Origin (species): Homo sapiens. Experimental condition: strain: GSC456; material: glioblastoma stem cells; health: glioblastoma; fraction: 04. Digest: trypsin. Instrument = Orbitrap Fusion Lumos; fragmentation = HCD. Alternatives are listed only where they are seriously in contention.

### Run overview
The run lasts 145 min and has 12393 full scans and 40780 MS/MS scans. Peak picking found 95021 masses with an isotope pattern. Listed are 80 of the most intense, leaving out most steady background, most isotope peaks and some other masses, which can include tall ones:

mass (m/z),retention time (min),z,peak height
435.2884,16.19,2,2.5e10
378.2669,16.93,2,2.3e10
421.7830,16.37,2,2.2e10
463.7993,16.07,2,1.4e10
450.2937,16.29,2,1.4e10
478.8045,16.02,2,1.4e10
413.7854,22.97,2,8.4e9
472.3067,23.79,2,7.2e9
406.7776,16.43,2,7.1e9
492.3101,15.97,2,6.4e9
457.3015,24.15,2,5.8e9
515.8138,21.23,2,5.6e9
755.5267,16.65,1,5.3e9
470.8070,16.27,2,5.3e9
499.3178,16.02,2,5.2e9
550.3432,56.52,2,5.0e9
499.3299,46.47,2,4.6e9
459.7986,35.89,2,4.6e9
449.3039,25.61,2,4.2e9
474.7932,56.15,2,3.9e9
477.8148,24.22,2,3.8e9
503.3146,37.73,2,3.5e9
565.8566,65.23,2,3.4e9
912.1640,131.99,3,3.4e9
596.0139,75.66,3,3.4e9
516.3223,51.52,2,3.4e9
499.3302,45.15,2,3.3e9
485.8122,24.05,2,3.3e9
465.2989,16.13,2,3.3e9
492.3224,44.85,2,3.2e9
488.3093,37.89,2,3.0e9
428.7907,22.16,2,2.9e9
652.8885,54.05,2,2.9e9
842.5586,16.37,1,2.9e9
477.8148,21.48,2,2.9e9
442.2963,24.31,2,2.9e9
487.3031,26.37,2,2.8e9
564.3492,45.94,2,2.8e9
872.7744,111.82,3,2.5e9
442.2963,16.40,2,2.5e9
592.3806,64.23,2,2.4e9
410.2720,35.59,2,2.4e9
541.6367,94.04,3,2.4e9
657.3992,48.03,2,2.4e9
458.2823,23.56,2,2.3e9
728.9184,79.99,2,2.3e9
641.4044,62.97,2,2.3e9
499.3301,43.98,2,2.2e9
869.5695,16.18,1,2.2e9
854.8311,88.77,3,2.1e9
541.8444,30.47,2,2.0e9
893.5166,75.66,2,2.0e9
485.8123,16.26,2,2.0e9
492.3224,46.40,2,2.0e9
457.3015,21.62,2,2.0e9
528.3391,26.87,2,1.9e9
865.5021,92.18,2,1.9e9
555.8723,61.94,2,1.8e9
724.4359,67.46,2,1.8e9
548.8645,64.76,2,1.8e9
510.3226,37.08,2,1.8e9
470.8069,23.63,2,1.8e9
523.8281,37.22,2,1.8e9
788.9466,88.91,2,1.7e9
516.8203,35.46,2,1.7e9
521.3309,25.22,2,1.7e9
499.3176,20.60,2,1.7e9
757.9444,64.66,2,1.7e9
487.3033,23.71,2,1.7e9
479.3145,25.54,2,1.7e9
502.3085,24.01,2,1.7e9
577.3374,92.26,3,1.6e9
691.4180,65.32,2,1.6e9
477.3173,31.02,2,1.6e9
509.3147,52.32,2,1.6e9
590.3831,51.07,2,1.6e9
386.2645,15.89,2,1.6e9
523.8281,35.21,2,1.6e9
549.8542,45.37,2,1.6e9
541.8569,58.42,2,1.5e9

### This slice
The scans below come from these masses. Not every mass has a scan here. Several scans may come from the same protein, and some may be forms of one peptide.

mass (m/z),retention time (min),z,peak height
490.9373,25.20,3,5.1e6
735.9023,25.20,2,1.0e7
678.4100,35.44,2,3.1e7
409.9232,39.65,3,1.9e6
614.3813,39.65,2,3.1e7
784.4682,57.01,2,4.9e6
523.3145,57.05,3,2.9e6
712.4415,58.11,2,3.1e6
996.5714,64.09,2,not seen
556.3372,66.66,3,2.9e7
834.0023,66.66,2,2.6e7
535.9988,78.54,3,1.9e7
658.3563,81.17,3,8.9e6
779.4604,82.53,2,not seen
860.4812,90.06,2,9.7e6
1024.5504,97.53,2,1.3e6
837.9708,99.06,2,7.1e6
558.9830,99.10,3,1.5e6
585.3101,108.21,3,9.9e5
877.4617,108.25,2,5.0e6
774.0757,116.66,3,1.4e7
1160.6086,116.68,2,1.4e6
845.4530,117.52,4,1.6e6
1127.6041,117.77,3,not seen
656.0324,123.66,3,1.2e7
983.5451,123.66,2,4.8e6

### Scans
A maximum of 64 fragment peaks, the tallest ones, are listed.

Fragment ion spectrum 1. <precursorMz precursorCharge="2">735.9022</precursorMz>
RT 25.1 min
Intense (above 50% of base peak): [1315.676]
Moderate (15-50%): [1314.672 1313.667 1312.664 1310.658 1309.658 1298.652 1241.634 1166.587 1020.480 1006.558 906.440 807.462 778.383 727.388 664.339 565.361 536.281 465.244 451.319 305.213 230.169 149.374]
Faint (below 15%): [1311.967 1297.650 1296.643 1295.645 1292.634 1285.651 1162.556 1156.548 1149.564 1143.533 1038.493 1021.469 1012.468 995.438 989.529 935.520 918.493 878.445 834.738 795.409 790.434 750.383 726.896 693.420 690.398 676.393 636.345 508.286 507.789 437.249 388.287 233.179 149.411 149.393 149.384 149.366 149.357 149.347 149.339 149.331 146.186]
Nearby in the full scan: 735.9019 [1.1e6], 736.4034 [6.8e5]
Call: [TMTpro]-C[Carbamidomethyl]AQNQNK[TMTpro] [0.99]
Fragment ions:
m/z 305.213: cleaved tag
m/z 437.249: a1
m/z 451.319: y1
m/z 465.244: b1
m/z 508.286: a2
m/z 536.281: b2
m/z 565.361: y2
m/z 636.345: a3
m/z 664.339: b3
m/z 676.393: y3-NH3
m/z 693.420: y3
m/z 726.896: p-H2O(2+)
m/z 727.388: p-NH3(2+)
m/z 750.383: a4
m/z 778.383: b4
m/z 790.434: y4-NH3
m/z 807.462: y4
m/z 878.445: a5
m/z 906.440: b5
m/z 918.493: y5-NH3
m/z 935.520: y5
m/z 989.529: y6-NH3
m/z 1006.558: y6
m/z 1020.480: b6

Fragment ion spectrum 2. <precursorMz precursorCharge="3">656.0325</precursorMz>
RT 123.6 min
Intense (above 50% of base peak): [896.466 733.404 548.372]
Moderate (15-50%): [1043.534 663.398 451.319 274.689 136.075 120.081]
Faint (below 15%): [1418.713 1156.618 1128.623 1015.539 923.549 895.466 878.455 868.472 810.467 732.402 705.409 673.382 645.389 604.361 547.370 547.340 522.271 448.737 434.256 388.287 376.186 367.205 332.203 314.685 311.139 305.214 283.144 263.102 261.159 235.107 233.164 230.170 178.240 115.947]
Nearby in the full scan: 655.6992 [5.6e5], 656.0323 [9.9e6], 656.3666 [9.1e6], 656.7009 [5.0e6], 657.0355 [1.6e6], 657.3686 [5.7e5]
Call: [TMTpro]-ELGEYFLFDPK[TMTpro] [0.99]
Fragment ions:
m/z 120.081: F immonium
m/z 136.075: Y immonium
m/z 233.164: internal FL-CO
m/z 235.107: internal FD-CO
m/z 261.159: internal FL
m/z 263.102: internal FD
m/z 274.689: y2(2+)
m/z 283.144: internal YF-CO
m/z 305.214: cleaved tag
m/z 311.139: internal YF
m/z 332.203: y3(2+)
m/z 376.186: internal LFD
m/z 434.256: b1
m/z 451.319: y1
m/z 547.340: b2
m/z 548.372: y2
m/z 604.361: b3
m/z 645.389: y3-H2O
m/z 663.398: y3
m/z 705.409: a4
m/z 733.404: b4
m/z 810.467: y4
m/z 868.472: a5
m/z 878.455: b5-H2O
m/z 896.466: b5
m/z 923.549: y5
m/z 1015.539: a6
m/z 1043.534: b6
m/z 1128.623: a7
m/z 1156.618: b7
m/z 1418.713: b9

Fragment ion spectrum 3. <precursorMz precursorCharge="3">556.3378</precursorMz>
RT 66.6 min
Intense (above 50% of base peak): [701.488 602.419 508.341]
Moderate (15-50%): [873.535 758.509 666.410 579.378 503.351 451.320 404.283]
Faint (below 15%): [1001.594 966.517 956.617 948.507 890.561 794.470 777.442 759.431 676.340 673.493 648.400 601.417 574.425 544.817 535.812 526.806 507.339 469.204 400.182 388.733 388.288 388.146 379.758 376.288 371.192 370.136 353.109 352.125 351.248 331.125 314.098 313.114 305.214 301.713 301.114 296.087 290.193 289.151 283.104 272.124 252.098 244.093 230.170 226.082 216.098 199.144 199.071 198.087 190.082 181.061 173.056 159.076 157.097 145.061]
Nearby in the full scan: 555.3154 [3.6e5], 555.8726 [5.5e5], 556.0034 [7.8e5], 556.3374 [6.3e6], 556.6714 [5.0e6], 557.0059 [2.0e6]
Call: [TMTpro]-VVVVGDQSAGK[TMTpro] [0.99]
Fragment ions:
m/z 145.061: internal GD-CO
m/z 157.097: internal VG
m/z 159.076: internal SA
m/z 173.056: internal GD
m/z 198.087: internal QS-H2O
m/z 199.144: internal VV
m/z 216.098: internal QS
m/z 244.093: internal DQ
m/z 272.124: internal VGD
m/z 290.193: y3(2+)
m/z 301.114: internal GDQ
m/z 305.214: cleaved tag
m/z 313.114: internal DQS-H2O
m/z 331.125: internal DQS
m/z 371.192: internal VVGD
m/z 376.288: a1
m/z 388.146: internal GDQS
m/z 388.733: y5-H2O(2+)
m/z 400.182: internal VGDQ
m/z 404.283: b1
m/z 451.320: y1
m/z 503.351: b2
m/z 508.341: y2
m/z 574.425: a3
m/z 579.378: y3
m/z 602.419: b3
m/z 648.400: y4-H2O
m/z 666.410: y4
m/z 673.493: a4
m/z 701.488: b4
m/z 758.509: b5
m/z 777.442: y5-NH3
m/z 794.470: y5
m/z 873.535: b6
m/z 948.507: y7-H2O
m/z 966.517: y7
m/z 1001.594: b7

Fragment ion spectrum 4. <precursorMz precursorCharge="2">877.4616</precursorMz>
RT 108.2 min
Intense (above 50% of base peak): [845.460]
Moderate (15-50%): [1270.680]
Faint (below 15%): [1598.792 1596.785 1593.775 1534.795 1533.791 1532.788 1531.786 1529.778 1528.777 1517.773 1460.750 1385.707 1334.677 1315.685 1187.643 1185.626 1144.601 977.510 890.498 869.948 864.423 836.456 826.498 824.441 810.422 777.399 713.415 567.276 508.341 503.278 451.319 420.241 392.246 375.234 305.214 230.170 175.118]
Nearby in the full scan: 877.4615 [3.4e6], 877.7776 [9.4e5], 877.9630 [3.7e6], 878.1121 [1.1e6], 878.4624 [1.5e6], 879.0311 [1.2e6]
Call: [TMTpro]-DM[Oxidation]PLLSC[Carbamidomethyl]LESLR [0.99]
Fragment ions:
m/z 175.118: y1
m/z 305.214: cleaved tag
m/z 375.234: y3
m/z 392.246: a1
m/z 420.241: b1
m/z 503.278: b2-CH4SO
m/z 567.276: b2
m/z 713.415: b4-CH4SO
m/z 826.498: b5-CH4SO
m/z 845.460: p-CH4SO(2+)
m/z 864.423: y7
m/z 890.498: b5
m/z 1187.643: y10
m/z 1270.680: y11-CH4SO
m/z 1315.685: b9-CH4SO
m/z 1334.677: y11

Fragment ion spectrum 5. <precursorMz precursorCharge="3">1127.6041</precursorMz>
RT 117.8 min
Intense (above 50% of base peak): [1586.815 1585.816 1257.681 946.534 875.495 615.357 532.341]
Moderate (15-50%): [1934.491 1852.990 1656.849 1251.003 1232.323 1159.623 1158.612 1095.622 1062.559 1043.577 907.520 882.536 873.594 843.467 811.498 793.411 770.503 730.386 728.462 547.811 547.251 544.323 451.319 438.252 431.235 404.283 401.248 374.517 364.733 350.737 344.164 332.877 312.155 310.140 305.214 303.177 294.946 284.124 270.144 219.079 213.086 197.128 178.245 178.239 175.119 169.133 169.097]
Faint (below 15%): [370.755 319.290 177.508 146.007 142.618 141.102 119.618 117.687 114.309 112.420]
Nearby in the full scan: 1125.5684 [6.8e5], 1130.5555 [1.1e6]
Call: [TMTpro]-VQPVM[Oxidation]APDVPATPVAPTESQTVLDALQQR selected as M+2 [0.99]
Fragment ions:
m/z 141.102: internal AP-CO
m/z 169.097: internal AP
m/z 169.133: internal PV-CO
m/z 175.119: y1
m/z 197.128: internal PV
m/z 213.086: internal PD
m/z 219.079: internal M[Oxidation]A
m/z 270.144: internal PAT
m/z 284.124: internal APD
m/z 303.177: y2
m/z 305.214: cleaved tag
m/z 312.155: internal PDV
m/z 344.164: internal PVM[Oxidation]
m/z 404.283: b1
m/z 431.235: y3
m/z 532.341: b2
m/z 544.323: y4
m/z 615.357: y5
m/z 728.462: b4
m/z 730.386: y6
m/z 793.411: y14(2+)
m/z 811.498: b5-CH4SO
m/z 843.467: y7
m/z 875.495: b5
m/z 882.536: b6-CH4SO
m/z 946.534: b6
m/z 1043.577: b7
m/z 1158.612: b8
m/z 1159.623: b8 M+1
m/z 1257.681: b9
m/z 1585.816: y14
m/z 1586.815: y14 M+1
m/z 1656.849: y15

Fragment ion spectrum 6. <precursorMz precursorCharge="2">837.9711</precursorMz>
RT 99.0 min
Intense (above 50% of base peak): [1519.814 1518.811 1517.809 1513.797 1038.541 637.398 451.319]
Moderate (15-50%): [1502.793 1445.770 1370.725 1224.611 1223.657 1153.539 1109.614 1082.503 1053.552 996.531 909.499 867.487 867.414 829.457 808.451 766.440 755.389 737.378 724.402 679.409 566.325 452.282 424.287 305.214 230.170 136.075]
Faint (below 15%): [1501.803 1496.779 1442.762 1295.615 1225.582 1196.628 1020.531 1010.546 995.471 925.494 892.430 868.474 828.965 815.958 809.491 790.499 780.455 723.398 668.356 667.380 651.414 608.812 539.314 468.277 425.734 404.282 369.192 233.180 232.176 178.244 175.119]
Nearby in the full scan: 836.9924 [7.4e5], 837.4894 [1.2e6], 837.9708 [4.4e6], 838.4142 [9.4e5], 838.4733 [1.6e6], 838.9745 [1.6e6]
Call: [TMTpro]-FNLETEWK[TMTpro] [0.99]
Fragment ions:
m/z 305.214: cleaved tag
m/z 424.287: a1
m/z 425.734: y4-NH3(2+)
m/z 451.319: y1
m/z 452.282: b1
m/z 566.325: b2
m/z 637.398: y2
m/z 651.414: a3
m/z 679.409: b3
m/z 766.440: y3
m/z 780.455: a4
m/z 808.451: b4
m/z 828.965: p-H2O(2+)
m/z 829.457: p-NH3(2+)
m/z 867.487: y4
m/z 909.499: b5
m/z 996.531: y5
m/z 1010.546: a6
m/z 1020.531: b6-H2O
m/z 1038.541: b6
m/z 1109.614: y6
m/z 1196.628: a7
m/z 1223.657: y7
m/z 1224.611: b7

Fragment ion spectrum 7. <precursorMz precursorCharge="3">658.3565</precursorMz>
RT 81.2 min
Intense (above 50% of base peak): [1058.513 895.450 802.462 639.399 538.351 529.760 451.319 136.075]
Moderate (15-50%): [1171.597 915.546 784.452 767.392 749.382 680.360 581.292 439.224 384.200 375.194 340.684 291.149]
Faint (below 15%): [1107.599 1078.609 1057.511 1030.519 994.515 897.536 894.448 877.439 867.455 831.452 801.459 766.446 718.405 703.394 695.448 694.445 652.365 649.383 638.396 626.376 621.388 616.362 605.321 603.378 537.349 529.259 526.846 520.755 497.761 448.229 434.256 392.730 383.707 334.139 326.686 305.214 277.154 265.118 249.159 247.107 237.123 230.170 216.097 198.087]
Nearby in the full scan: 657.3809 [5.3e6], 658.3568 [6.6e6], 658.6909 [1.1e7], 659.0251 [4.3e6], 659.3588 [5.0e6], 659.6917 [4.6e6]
Call: [TMTpro]-EM[Oxidation]VSQYLYTSK[TMTpro] [0.99]
Fragment ions:
m/z 136.075: Y immonium
m/z 198.087: internal SQ-H2O
m/z 216.097: internal SQ
m/z 237.123: internal YT-CO
m/z 247.107: internal YT-H2O
m/z 249.159: internal YL-CO
m/z 265.118: internal YT
m/z 277.154: internal YL
m/z 305.214: cleaved tag
m/z 392.730: y4-H2O(2+)
m/z 434.256: b1
m/z 451.319: y1
m/z 538.351: y2
m/z 581.292: b2
m/z 616.362: b3-CH4SO
m/z 621.388: y3-H2O
m/z 639.399: y3
m/z 680.360: b3
m/z 703.394: b4-CH4SO
m/z 749.382: b4-H2O
m/z 767.392: b4
m/z 784.452: y4-H2O
m/z 802.462: y4
m/z 831.452: b5-CH4SO
m/z 867.455: a5
m/z 877.439: b5-H2O
m/z 895.450: b5
m/z 897.536: y5-H2O
m/z 915.546: y5
m/z 994.515: b6-CH4SO
m/z 1030.519: a6
m/z 1058.513: b6
m/z 1078.609: y6
m/z 1107.599: b7-CH4SO
m/z 1171.597: b7

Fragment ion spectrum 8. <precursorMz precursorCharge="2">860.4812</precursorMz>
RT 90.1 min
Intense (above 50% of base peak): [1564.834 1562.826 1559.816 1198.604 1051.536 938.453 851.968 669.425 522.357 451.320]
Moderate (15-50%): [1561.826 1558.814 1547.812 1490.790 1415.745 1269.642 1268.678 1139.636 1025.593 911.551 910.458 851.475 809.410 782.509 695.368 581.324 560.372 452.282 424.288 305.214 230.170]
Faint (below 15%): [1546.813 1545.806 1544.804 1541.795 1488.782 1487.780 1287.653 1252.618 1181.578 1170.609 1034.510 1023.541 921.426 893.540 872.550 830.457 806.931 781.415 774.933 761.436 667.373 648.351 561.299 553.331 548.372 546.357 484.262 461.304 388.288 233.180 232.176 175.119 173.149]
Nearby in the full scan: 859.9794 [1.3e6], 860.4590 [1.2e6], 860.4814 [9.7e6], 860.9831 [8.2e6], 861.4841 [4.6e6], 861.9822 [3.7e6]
Call: [TMTpro]-FENNELFAK[TMTpro] [0.99]
Fragment ions:
m/z 305.214: cleaved tag
m/z 424.288: a1
m/z 451.320: y1
m/z 452.282: b1
m/z 522.357: y2
m/z 553.331: a2
m/z 581.324: b2
m/z 667.373: a3
m/z 669.425: y3
m/z 695.368: b3
m/z 781.415: a4
m/z 782.509: y4
m/z 809.410: b4
m/z 851.475: p-H2O(2+)
m/z 851.968: p-NH3(2+)
m/z 893.540: y5-H2O
m/z 910.458: a5
m/z 911.551: y5
m/z 921.426: b5-NH3
m/z 938.453: b5
m/z 1023.541: a6
m/z 1025.593: y6
m/z 1034.510: b6-NH3
m/z 1051.536: b6
m/z 1139.636: y7
m/z 1170.609: a7
m/z 1181.578: b7-NH3
m/z 1198.604: b7
m/z 1252.618: b8-NH3
m/z 1268.678: y8
m/z 1269.642: b8

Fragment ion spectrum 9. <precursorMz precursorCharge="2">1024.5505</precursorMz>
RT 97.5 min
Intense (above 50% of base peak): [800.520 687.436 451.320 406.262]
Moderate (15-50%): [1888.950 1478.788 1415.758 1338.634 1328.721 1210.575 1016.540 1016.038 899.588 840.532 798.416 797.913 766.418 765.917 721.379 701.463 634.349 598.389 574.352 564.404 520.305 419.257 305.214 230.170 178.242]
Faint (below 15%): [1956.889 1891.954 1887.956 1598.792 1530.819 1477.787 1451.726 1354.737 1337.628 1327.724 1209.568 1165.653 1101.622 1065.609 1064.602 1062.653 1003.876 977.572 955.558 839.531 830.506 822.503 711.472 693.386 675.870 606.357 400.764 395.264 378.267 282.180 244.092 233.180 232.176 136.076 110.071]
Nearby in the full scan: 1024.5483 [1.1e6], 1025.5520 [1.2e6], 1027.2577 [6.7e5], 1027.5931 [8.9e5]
Call: [TMTpro]-NTNSPEFDQLFK[TMTpro] [0.99]
Fragment ions:
m/z 305.214: cleaved tag
m/z 419.257: b1
m/z 451.320: y1
m/z 520.305: b2
m/z 598.389: y2
m/z 606.357: a3
m/z 634.349: b3
m/z 693.386: a4
m/z 711.472: y3
m/z 721.379: b4
m/z 822.503: y4-NH3
m/z 839.531: y4
m/z 1016.038: p-NH3(2+)
m/z 1016.540: p-NH3(2+) M+1
m/z 1101.622: y6
m/z 1209.568: b8
m/z 1327.724: y8
m/z 1337.628: b9
Likely also present: [TMTpro]-TPALIVYGDQDPM[Oxidation]GQTSFEHLK[TMTpro] (3+, m/z 1024.54): y2 564.404, b3 574.352, b4 687.436, y3 701.463, b5 800.520, y4 830.506, b6 899.588, y5 977.572, b7 1062.653, y6 1064.602, y7 1165.653, b11 1477.787

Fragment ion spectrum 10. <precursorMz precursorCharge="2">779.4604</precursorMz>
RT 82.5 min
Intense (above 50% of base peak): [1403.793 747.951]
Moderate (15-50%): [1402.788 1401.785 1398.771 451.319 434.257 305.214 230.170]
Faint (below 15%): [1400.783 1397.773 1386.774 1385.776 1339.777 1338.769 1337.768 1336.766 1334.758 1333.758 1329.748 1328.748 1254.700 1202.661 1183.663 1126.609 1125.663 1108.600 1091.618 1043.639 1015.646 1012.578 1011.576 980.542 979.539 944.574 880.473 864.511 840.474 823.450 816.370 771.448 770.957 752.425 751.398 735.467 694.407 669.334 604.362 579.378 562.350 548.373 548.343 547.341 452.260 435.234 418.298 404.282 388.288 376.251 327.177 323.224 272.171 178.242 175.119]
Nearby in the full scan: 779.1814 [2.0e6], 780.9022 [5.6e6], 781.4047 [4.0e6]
Call: [TMTpro]-ELFEGVQK[TMTpro] [0.99]
Fragment ions:
m/z 305.214: cleaved tag
m/z 434.257: b1
m/z 451.319: y1
m/z 547.341: b2
m/z 562.350: y2-NH3
m/z 579.378: y2
m/z 694.407: b3
m/z 735.467: y4
m/z 823.450: b4
m/z 864.511: y5
m/z 880.473: b5
m/z 979.539: b6
m/z 1011.576: y6

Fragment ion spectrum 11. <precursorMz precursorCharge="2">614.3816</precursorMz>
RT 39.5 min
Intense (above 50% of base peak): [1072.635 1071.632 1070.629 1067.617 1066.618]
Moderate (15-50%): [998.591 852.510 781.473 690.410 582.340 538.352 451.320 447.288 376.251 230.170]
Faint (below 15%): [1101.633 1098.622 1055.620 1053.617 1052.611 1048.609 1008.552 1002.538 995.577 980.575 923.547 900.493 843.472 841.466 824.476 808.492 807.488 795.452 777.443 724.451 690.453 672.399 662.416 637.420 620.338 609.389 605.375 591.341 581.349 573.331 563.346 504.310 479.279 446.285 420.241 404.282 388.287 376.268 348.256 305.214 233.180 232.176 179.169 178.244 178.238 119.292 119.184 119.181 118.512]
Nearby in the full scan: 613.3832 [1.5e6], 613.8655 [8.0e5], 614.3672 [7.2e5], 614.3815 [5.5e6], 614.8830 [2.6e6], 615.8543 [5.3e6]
Call: [TMTpro]-AAGSVSK[TMTpro] [0.99]
Fragment ions:
m/z 305.214: cleaved tag
m/z 348.256: a1
m/z 376.251: b1
m/z 447.288: b2
m/z 451.320: y1
m/z 504.310: b3
m/z 538.352: y2
m/z 563.346: a4
m/z 573.331: b4-H2O
m/z 591.341: b4
m/z 605.375: p-H2O(2+)
m/z 637.420: y3
m/z 662.416: a5
m/z 672.399: b5-H2O
m/z 690.410: b5
m/z 724.451: y4
m/z 777.443: b6
m/z 781.473: y5
m/z 852.510: y6

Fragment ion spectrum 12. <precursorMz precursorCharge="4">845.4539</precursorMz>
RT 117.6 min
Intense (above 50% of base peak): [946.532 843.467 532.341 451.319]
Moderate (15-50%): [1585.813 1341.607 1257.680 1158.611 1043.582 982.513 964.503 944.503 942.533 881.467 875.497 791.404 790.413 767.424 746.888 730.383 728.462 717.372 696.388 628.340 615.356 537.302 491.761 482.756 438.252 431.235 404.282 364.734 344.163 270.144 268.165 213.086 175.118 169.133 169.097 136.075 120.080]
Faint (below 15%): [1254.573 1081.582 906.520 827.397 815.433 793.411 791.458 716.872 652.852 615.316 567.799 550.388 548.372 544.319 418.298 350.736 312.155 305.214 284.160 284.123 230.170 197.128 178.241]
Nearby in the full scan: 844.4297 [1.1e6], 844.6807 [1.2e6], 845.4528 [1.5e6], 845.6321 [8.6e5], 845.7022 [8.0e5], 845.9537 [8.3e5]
Call: [TMTpro]-VQPVM[Oxidation]APDVPATPVAPTESQTVLDALQQR [0.99]
Fragment ions:
m/z 169.097: internal AP
m/z 169.133: internal PV-CO
m/z 175.118: y1
m/z 197.128: internal PV
m/z 213.086: internal PD
m/z 268.165: internal VPA
m/z 270.144: internal PAT
m/z 284.123: internal APD
m/z 305.214: cleaved tag
m/z 312.155: internal PDV
m/z 344.163: internal PVM[Oxidation]
m/z 404.282: b1
m/z 431.235: y3
m/z 532.341: b2
m/z 537.302: internal PATPVA
m/z 544.319: y4
m/z 615.356: y5
m/z 728.462: b4
m/z 730.383: y6
m/z 793.411: y14(2+)
m/z 843.467: y7
m/z 875.497: b5
m/z 942.533: y8
m/z 946.532: b6
m/z 1043.582: b7
m/z 1158.611: b8
m/z 1257.680: b9
m/z 1585.813: y14

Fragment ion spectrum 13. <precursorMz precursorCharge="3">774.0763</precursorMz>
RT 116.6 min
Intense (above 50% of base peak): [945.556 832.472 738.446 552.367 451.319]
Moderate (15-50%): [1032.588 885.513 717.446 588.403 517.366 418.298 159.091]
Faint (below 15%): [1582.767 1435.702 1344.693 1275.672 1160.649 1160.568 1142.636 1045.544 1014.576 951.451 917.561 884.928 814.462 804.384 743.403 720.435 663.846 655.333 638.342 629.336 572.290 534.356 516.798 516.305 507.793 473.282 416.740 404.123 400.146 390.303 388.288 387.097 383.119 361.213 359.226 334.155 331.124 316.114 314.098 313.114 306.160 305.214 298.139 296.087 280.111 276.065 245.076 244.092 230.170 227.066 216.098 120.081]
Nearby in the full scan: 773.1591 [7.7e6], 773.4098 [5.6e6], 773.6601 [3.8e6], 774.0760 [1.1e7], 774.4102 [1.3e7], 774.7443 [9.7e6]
Call: [TMTpro]-LVAEDLSQDC[Carbamidomethyl]FWTK[TMTpro] [0.99]
Fragment ions:
m/z 120.081: F immonium
m/z 159.091: W immonium
m/z 216.098: internal SQ
m/z 227.066: internal ED-H2O
m/z 244.092: internal QD
m/z 245.076: internal ED
m/z 276.065: internal DC[Carbamidomethyl]
m/z 305.214: cleaved tag
m/z 306.160: internal FW-CO
m/z 313.114: internal SQD-H2O
m/z 316.114: internal AED
m/z 331.124: internal SQD
m/z 334.155: internal FW
m/z 361.213: y3-NH3(2+)
m/z 390.303: a1
m/z 404.123: internal QDC[Carbamidomethyl]
m/z 418.298: b1
m/z 451.319: y1
m/z 517.366: b2
m/z 534.356: y2-H2O
m/z 552.367: y2
m/z 588.403: b3
m/z 717.446: b4
m/z 720.435: y3-H2O
m/z 738.446: y3
m/z 814.462: b5-H2O
m/z 832.472: b5
m/z 885.513: y4
m/z 917.561: a6
m/z 945.556: b6
m/z 1014.576: b7-H2O
m/z 1032.588: b7
m/z 1045.544: y5
m/z 1142.636: b8-H2O
m/z 1160.568: y6
m/z 1160.649: b8
m/z 1275.672: b9
m/z 1435.702: b10
m/z 1582.767: b11

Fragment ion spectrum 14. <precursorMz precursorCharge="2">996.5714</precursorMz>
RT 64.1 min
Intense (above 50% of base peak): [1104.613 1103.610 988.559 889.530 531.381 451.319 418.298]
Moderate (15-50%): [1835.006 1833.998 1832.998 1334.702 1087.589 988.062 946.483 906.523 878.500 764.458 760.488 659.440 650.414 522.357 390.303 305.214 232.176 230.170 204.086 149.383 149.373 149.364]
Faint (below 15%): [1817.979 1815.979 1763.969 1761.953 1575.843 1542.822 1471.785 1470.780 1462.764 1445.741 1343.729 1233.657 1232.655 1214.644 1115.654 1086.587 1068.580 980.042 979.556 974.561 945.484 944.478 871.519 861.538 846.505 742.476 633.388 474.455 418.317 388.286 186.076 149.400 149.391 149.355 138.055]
Call: [TMTpro]-LLQTEPQNNQAK[TMTpro] [0.99]
Fragment ions:
m/z 305.214: cleaved tag
m/z 390.303: a1
m/z 418.298: b1
m/z 451.319: y1
m/z 522.357: y2
m/z 531.381: b2
m/z 633.388: y3-NH3
m/z 650.414: y3
m/z 659.440: b3
m/z 742.476: b4-H2O
m/z 760.488: b4
m/z 764.458: y4
m/z 861.538: a5
m/z 871.519: b5-H2O
m/z 878.500: y5
m/z 889.530: b5
m/z 988.062: p-NH3(2+)
m/z 988.559: p-NH3(2+) M+1
m/z 1086.587: y7-NH3
m/z 1103.610: y7
m/z 1104.613: y7 M+1
m/z 1214.644: y8-H2O
m/z 1232.655: y8
m/z 1470.780: b10
m/z 1471.785: b10 M+1

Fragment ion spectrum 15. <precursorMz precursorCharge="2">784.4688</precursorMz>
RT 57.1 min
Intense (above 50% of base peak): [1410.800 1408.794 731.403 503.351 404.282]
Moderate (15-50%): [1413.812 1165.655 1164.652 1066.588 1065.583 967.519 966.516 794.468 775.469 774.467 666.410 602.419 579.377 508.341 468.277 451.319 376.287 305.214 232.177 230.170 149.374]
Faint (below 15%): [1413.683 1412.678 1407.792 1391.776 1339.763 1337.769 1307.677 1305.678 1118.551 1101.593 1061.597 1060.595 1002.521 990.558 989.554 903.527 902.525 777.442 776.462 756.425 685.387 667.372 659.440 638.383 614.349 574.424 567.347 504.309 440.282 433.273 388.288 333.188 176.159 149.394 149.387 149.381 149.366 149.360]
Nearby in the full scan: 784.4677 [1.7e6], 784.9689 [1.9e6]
Relative to scan 3, this peptide measures about 99.07 Da lighter. Shared peaks include scan 3's b2, b3, y1, y2, y3, y4, y5 and y7. Shifted by that mass: scan 3's b5 to 659.440 (b4 here), b6 to 774.467 (b5 here), b7 to 902.525 (b6 here).
Call: [TMTpro]-VVVGDQSAGK[TMTpro] [0.99]
Fragment ions:
m/z 305.214: cleaved tag
m/z 376.287: a1
m/z 404.282: b1
m/z 451.319: y1
m/z 503.351: b2
m/z 508.341: y2
m/z 574.424: a3
m/z 579.377: y3
m/z 602.419: b3
m/z 659.440: b4
m/z 666.410: y4
m/z 774.467: b5
m/z 775.469: p-H2O(2+)
m/z 776.462: y5-H2O
m/z 777.442: y5-NH3
m/z 794.468: y5
m/z 902.525: b6
m/z 903.527: b6 M+1
m/z 966.516: y7
m/z 989.554: b7
m/z 1060.595: b8
m/z 1061.597: b8 M+1
m/z 1065.583: y8
m/z 1164.652: y9

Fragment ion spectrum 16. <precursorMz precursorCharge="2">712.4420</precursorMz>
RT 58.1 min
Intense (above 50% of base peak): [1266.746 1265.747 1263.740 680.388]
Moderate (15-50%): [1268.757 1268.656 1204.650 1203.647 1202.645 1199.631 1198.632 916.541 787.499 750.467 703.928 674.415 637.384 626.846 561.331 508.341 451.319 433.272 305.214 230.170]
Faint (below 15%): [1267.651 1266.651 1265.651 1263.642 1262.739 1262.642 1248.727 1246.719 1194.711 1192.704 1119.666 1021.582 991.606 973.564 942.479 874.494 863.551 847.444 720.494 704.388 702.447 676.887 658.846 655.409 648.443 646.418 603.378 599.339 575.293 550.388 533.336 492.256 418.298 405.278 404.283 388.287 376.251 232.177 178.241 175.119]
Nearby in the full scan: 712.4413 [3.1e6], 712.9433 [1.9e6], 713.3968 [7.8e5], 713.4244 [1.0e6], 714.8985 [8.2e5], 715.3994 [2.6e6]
Call: [TMTpro]-QQIIEGK[TMTpro] [0.99]
Fragment ions:
m/z 305.214: cleaved tag
m/z 405.278: a1
m/z 433.272: b1
m/z 451.319: y1
m/z 508.341: y2
m/z 533.336: a2
m/z 561.331: b2
m/z 637.384: y3
m/z 646.418: a3
m/z 674.415: b3
m/z 703.928: p-NH3(2+)
m/z 750.467: y4
m/z 787.499: b4
m/z 863.551: y5
m/z 916.541: b5
m/z 973.564: b6
m/z 991.606: y6

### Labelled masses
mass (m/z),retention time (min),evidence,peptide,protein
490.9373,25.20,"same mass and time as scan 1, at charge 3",[TMTpro]-C[Carbamidomethyl]AQNQNK[TMTpro],ATPAF1
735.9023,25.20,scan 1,[TMTpro]-C[Carbamidomethyl]AQNQNK[TMTpro],ATPAF1
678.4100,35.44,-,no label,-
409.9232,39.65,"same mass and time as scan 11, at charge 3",[TMTpro]-AAGSVSK[TMTpro],FIS1
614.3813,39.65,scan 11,[TMTpro]-AAGSVSK[TMTpro],FIS1
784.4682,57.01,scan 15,[TMTpro]-VVVGDQSAGK[TMTpro],OPA1
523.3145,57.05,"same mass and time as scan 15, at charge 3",[TMTpro]-VVVGDQSAGK[TMTpro],OPA1
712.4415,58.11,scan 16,[TMTpro]-QQIIEGK[TMTpro],OPA1
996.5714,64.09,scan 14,[TMTpro]-LLQTEPQNNQAK[TMTpro],FIS1
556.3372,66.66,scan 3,[TMTpro]-VVVVGDQSAGK[TMTpro],OPA1
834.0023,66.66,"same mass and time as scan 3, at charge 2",[TMTpro]-VVVVGDQSAGK[TMTpro],OPA1
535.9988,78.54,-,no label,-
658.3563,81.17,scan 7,[TMTpro]-EM[Oxidation]VSQYLYTSK[TMTpro],DIAPH1
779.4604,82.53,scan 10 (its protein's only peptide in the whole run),[TMTpro]-ELFEGVQK[TMTpro],PRC1 (rests on one peptide)
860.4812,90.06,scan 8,[TMTpro]-FENNELFAK[TMTpro],DIAPH1
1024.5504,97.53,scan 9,[TMTpro]-NTNSPEFDQLFK[TMTpro],CC2D1B
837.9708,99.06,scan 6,[TMTpro]-FNLETEWK[TMTpro],OPA1
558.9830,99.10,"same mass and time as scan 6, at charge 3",[TMTpro]-FNLETEWK[TMTpro],OPA1
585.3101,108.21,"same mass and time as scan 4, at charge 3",[TMTpro]-DM[Oxidation]PLLSC[Carbamidomethyl]LESLR,DIAPH1
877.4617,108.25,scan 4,[TMTpro]-DM[Oxidation]PLLSC[Carbamidomethyl]LESLR,DIAPH1
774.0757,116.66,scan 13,[TMTpro]-LVAEDLSQDC[Carbamidomethyl]FWTK[TMTpro],DIAPH1
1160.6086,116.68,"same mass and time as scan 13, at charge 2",[TMTpro]-LVAEDLSQDC[Carbamidomethyl]FWTK[TMTpro],DIAPH1
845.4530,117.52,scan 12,[TMTpro]-VQPVM[Oxidation]APDVPATPVAPTESQTVLDALQQR,CC2D1B
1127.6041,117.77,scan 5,[TMTpro]-VQPVM[Oxidation]APDVPATPVAPTESQTVLDALQQR selected as M+2,CC2D1B
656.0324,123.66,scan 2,[TMTpro]-ELGEYFLFDPK[TMTpro],DIAPH1
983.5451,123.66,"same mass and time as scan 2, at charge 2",[TMTpro]-ELGEYFLFDPK[TMTpro],DIAPH1

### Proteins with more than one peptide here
- Scans 2, 4, 7, 8 and 13: 5 peptides of Protein diaphanous homolog 1 (DIAPH1, O60610). These scans cover residues 123-133, 158-169, 787-800, 806-814 and 1117-1127 of its 1272 residues.
- Scans 3, 6, 15 and 16: 4 peptides of Dynamin-like GTPase OPA1, mitochondrial (OPA1, O60313). These scans cover residues 291-301, 483-489 and 572-579 of its 960 residues.
- Scans 5, 9 and 12: 2 peptides of Coiled-coil and C2 domain-containing protein 1B (CC2D1B, Q5T0F9). These scans cover residues 363-391 and 748-759 of its 858 residues.
- Scans 11 and 14: 2 peptides of Mitochondrial fission 1 protein (FIS1, Q9Y3D6). These scans cover residues 26-32 and 97-108 of its 152 residues.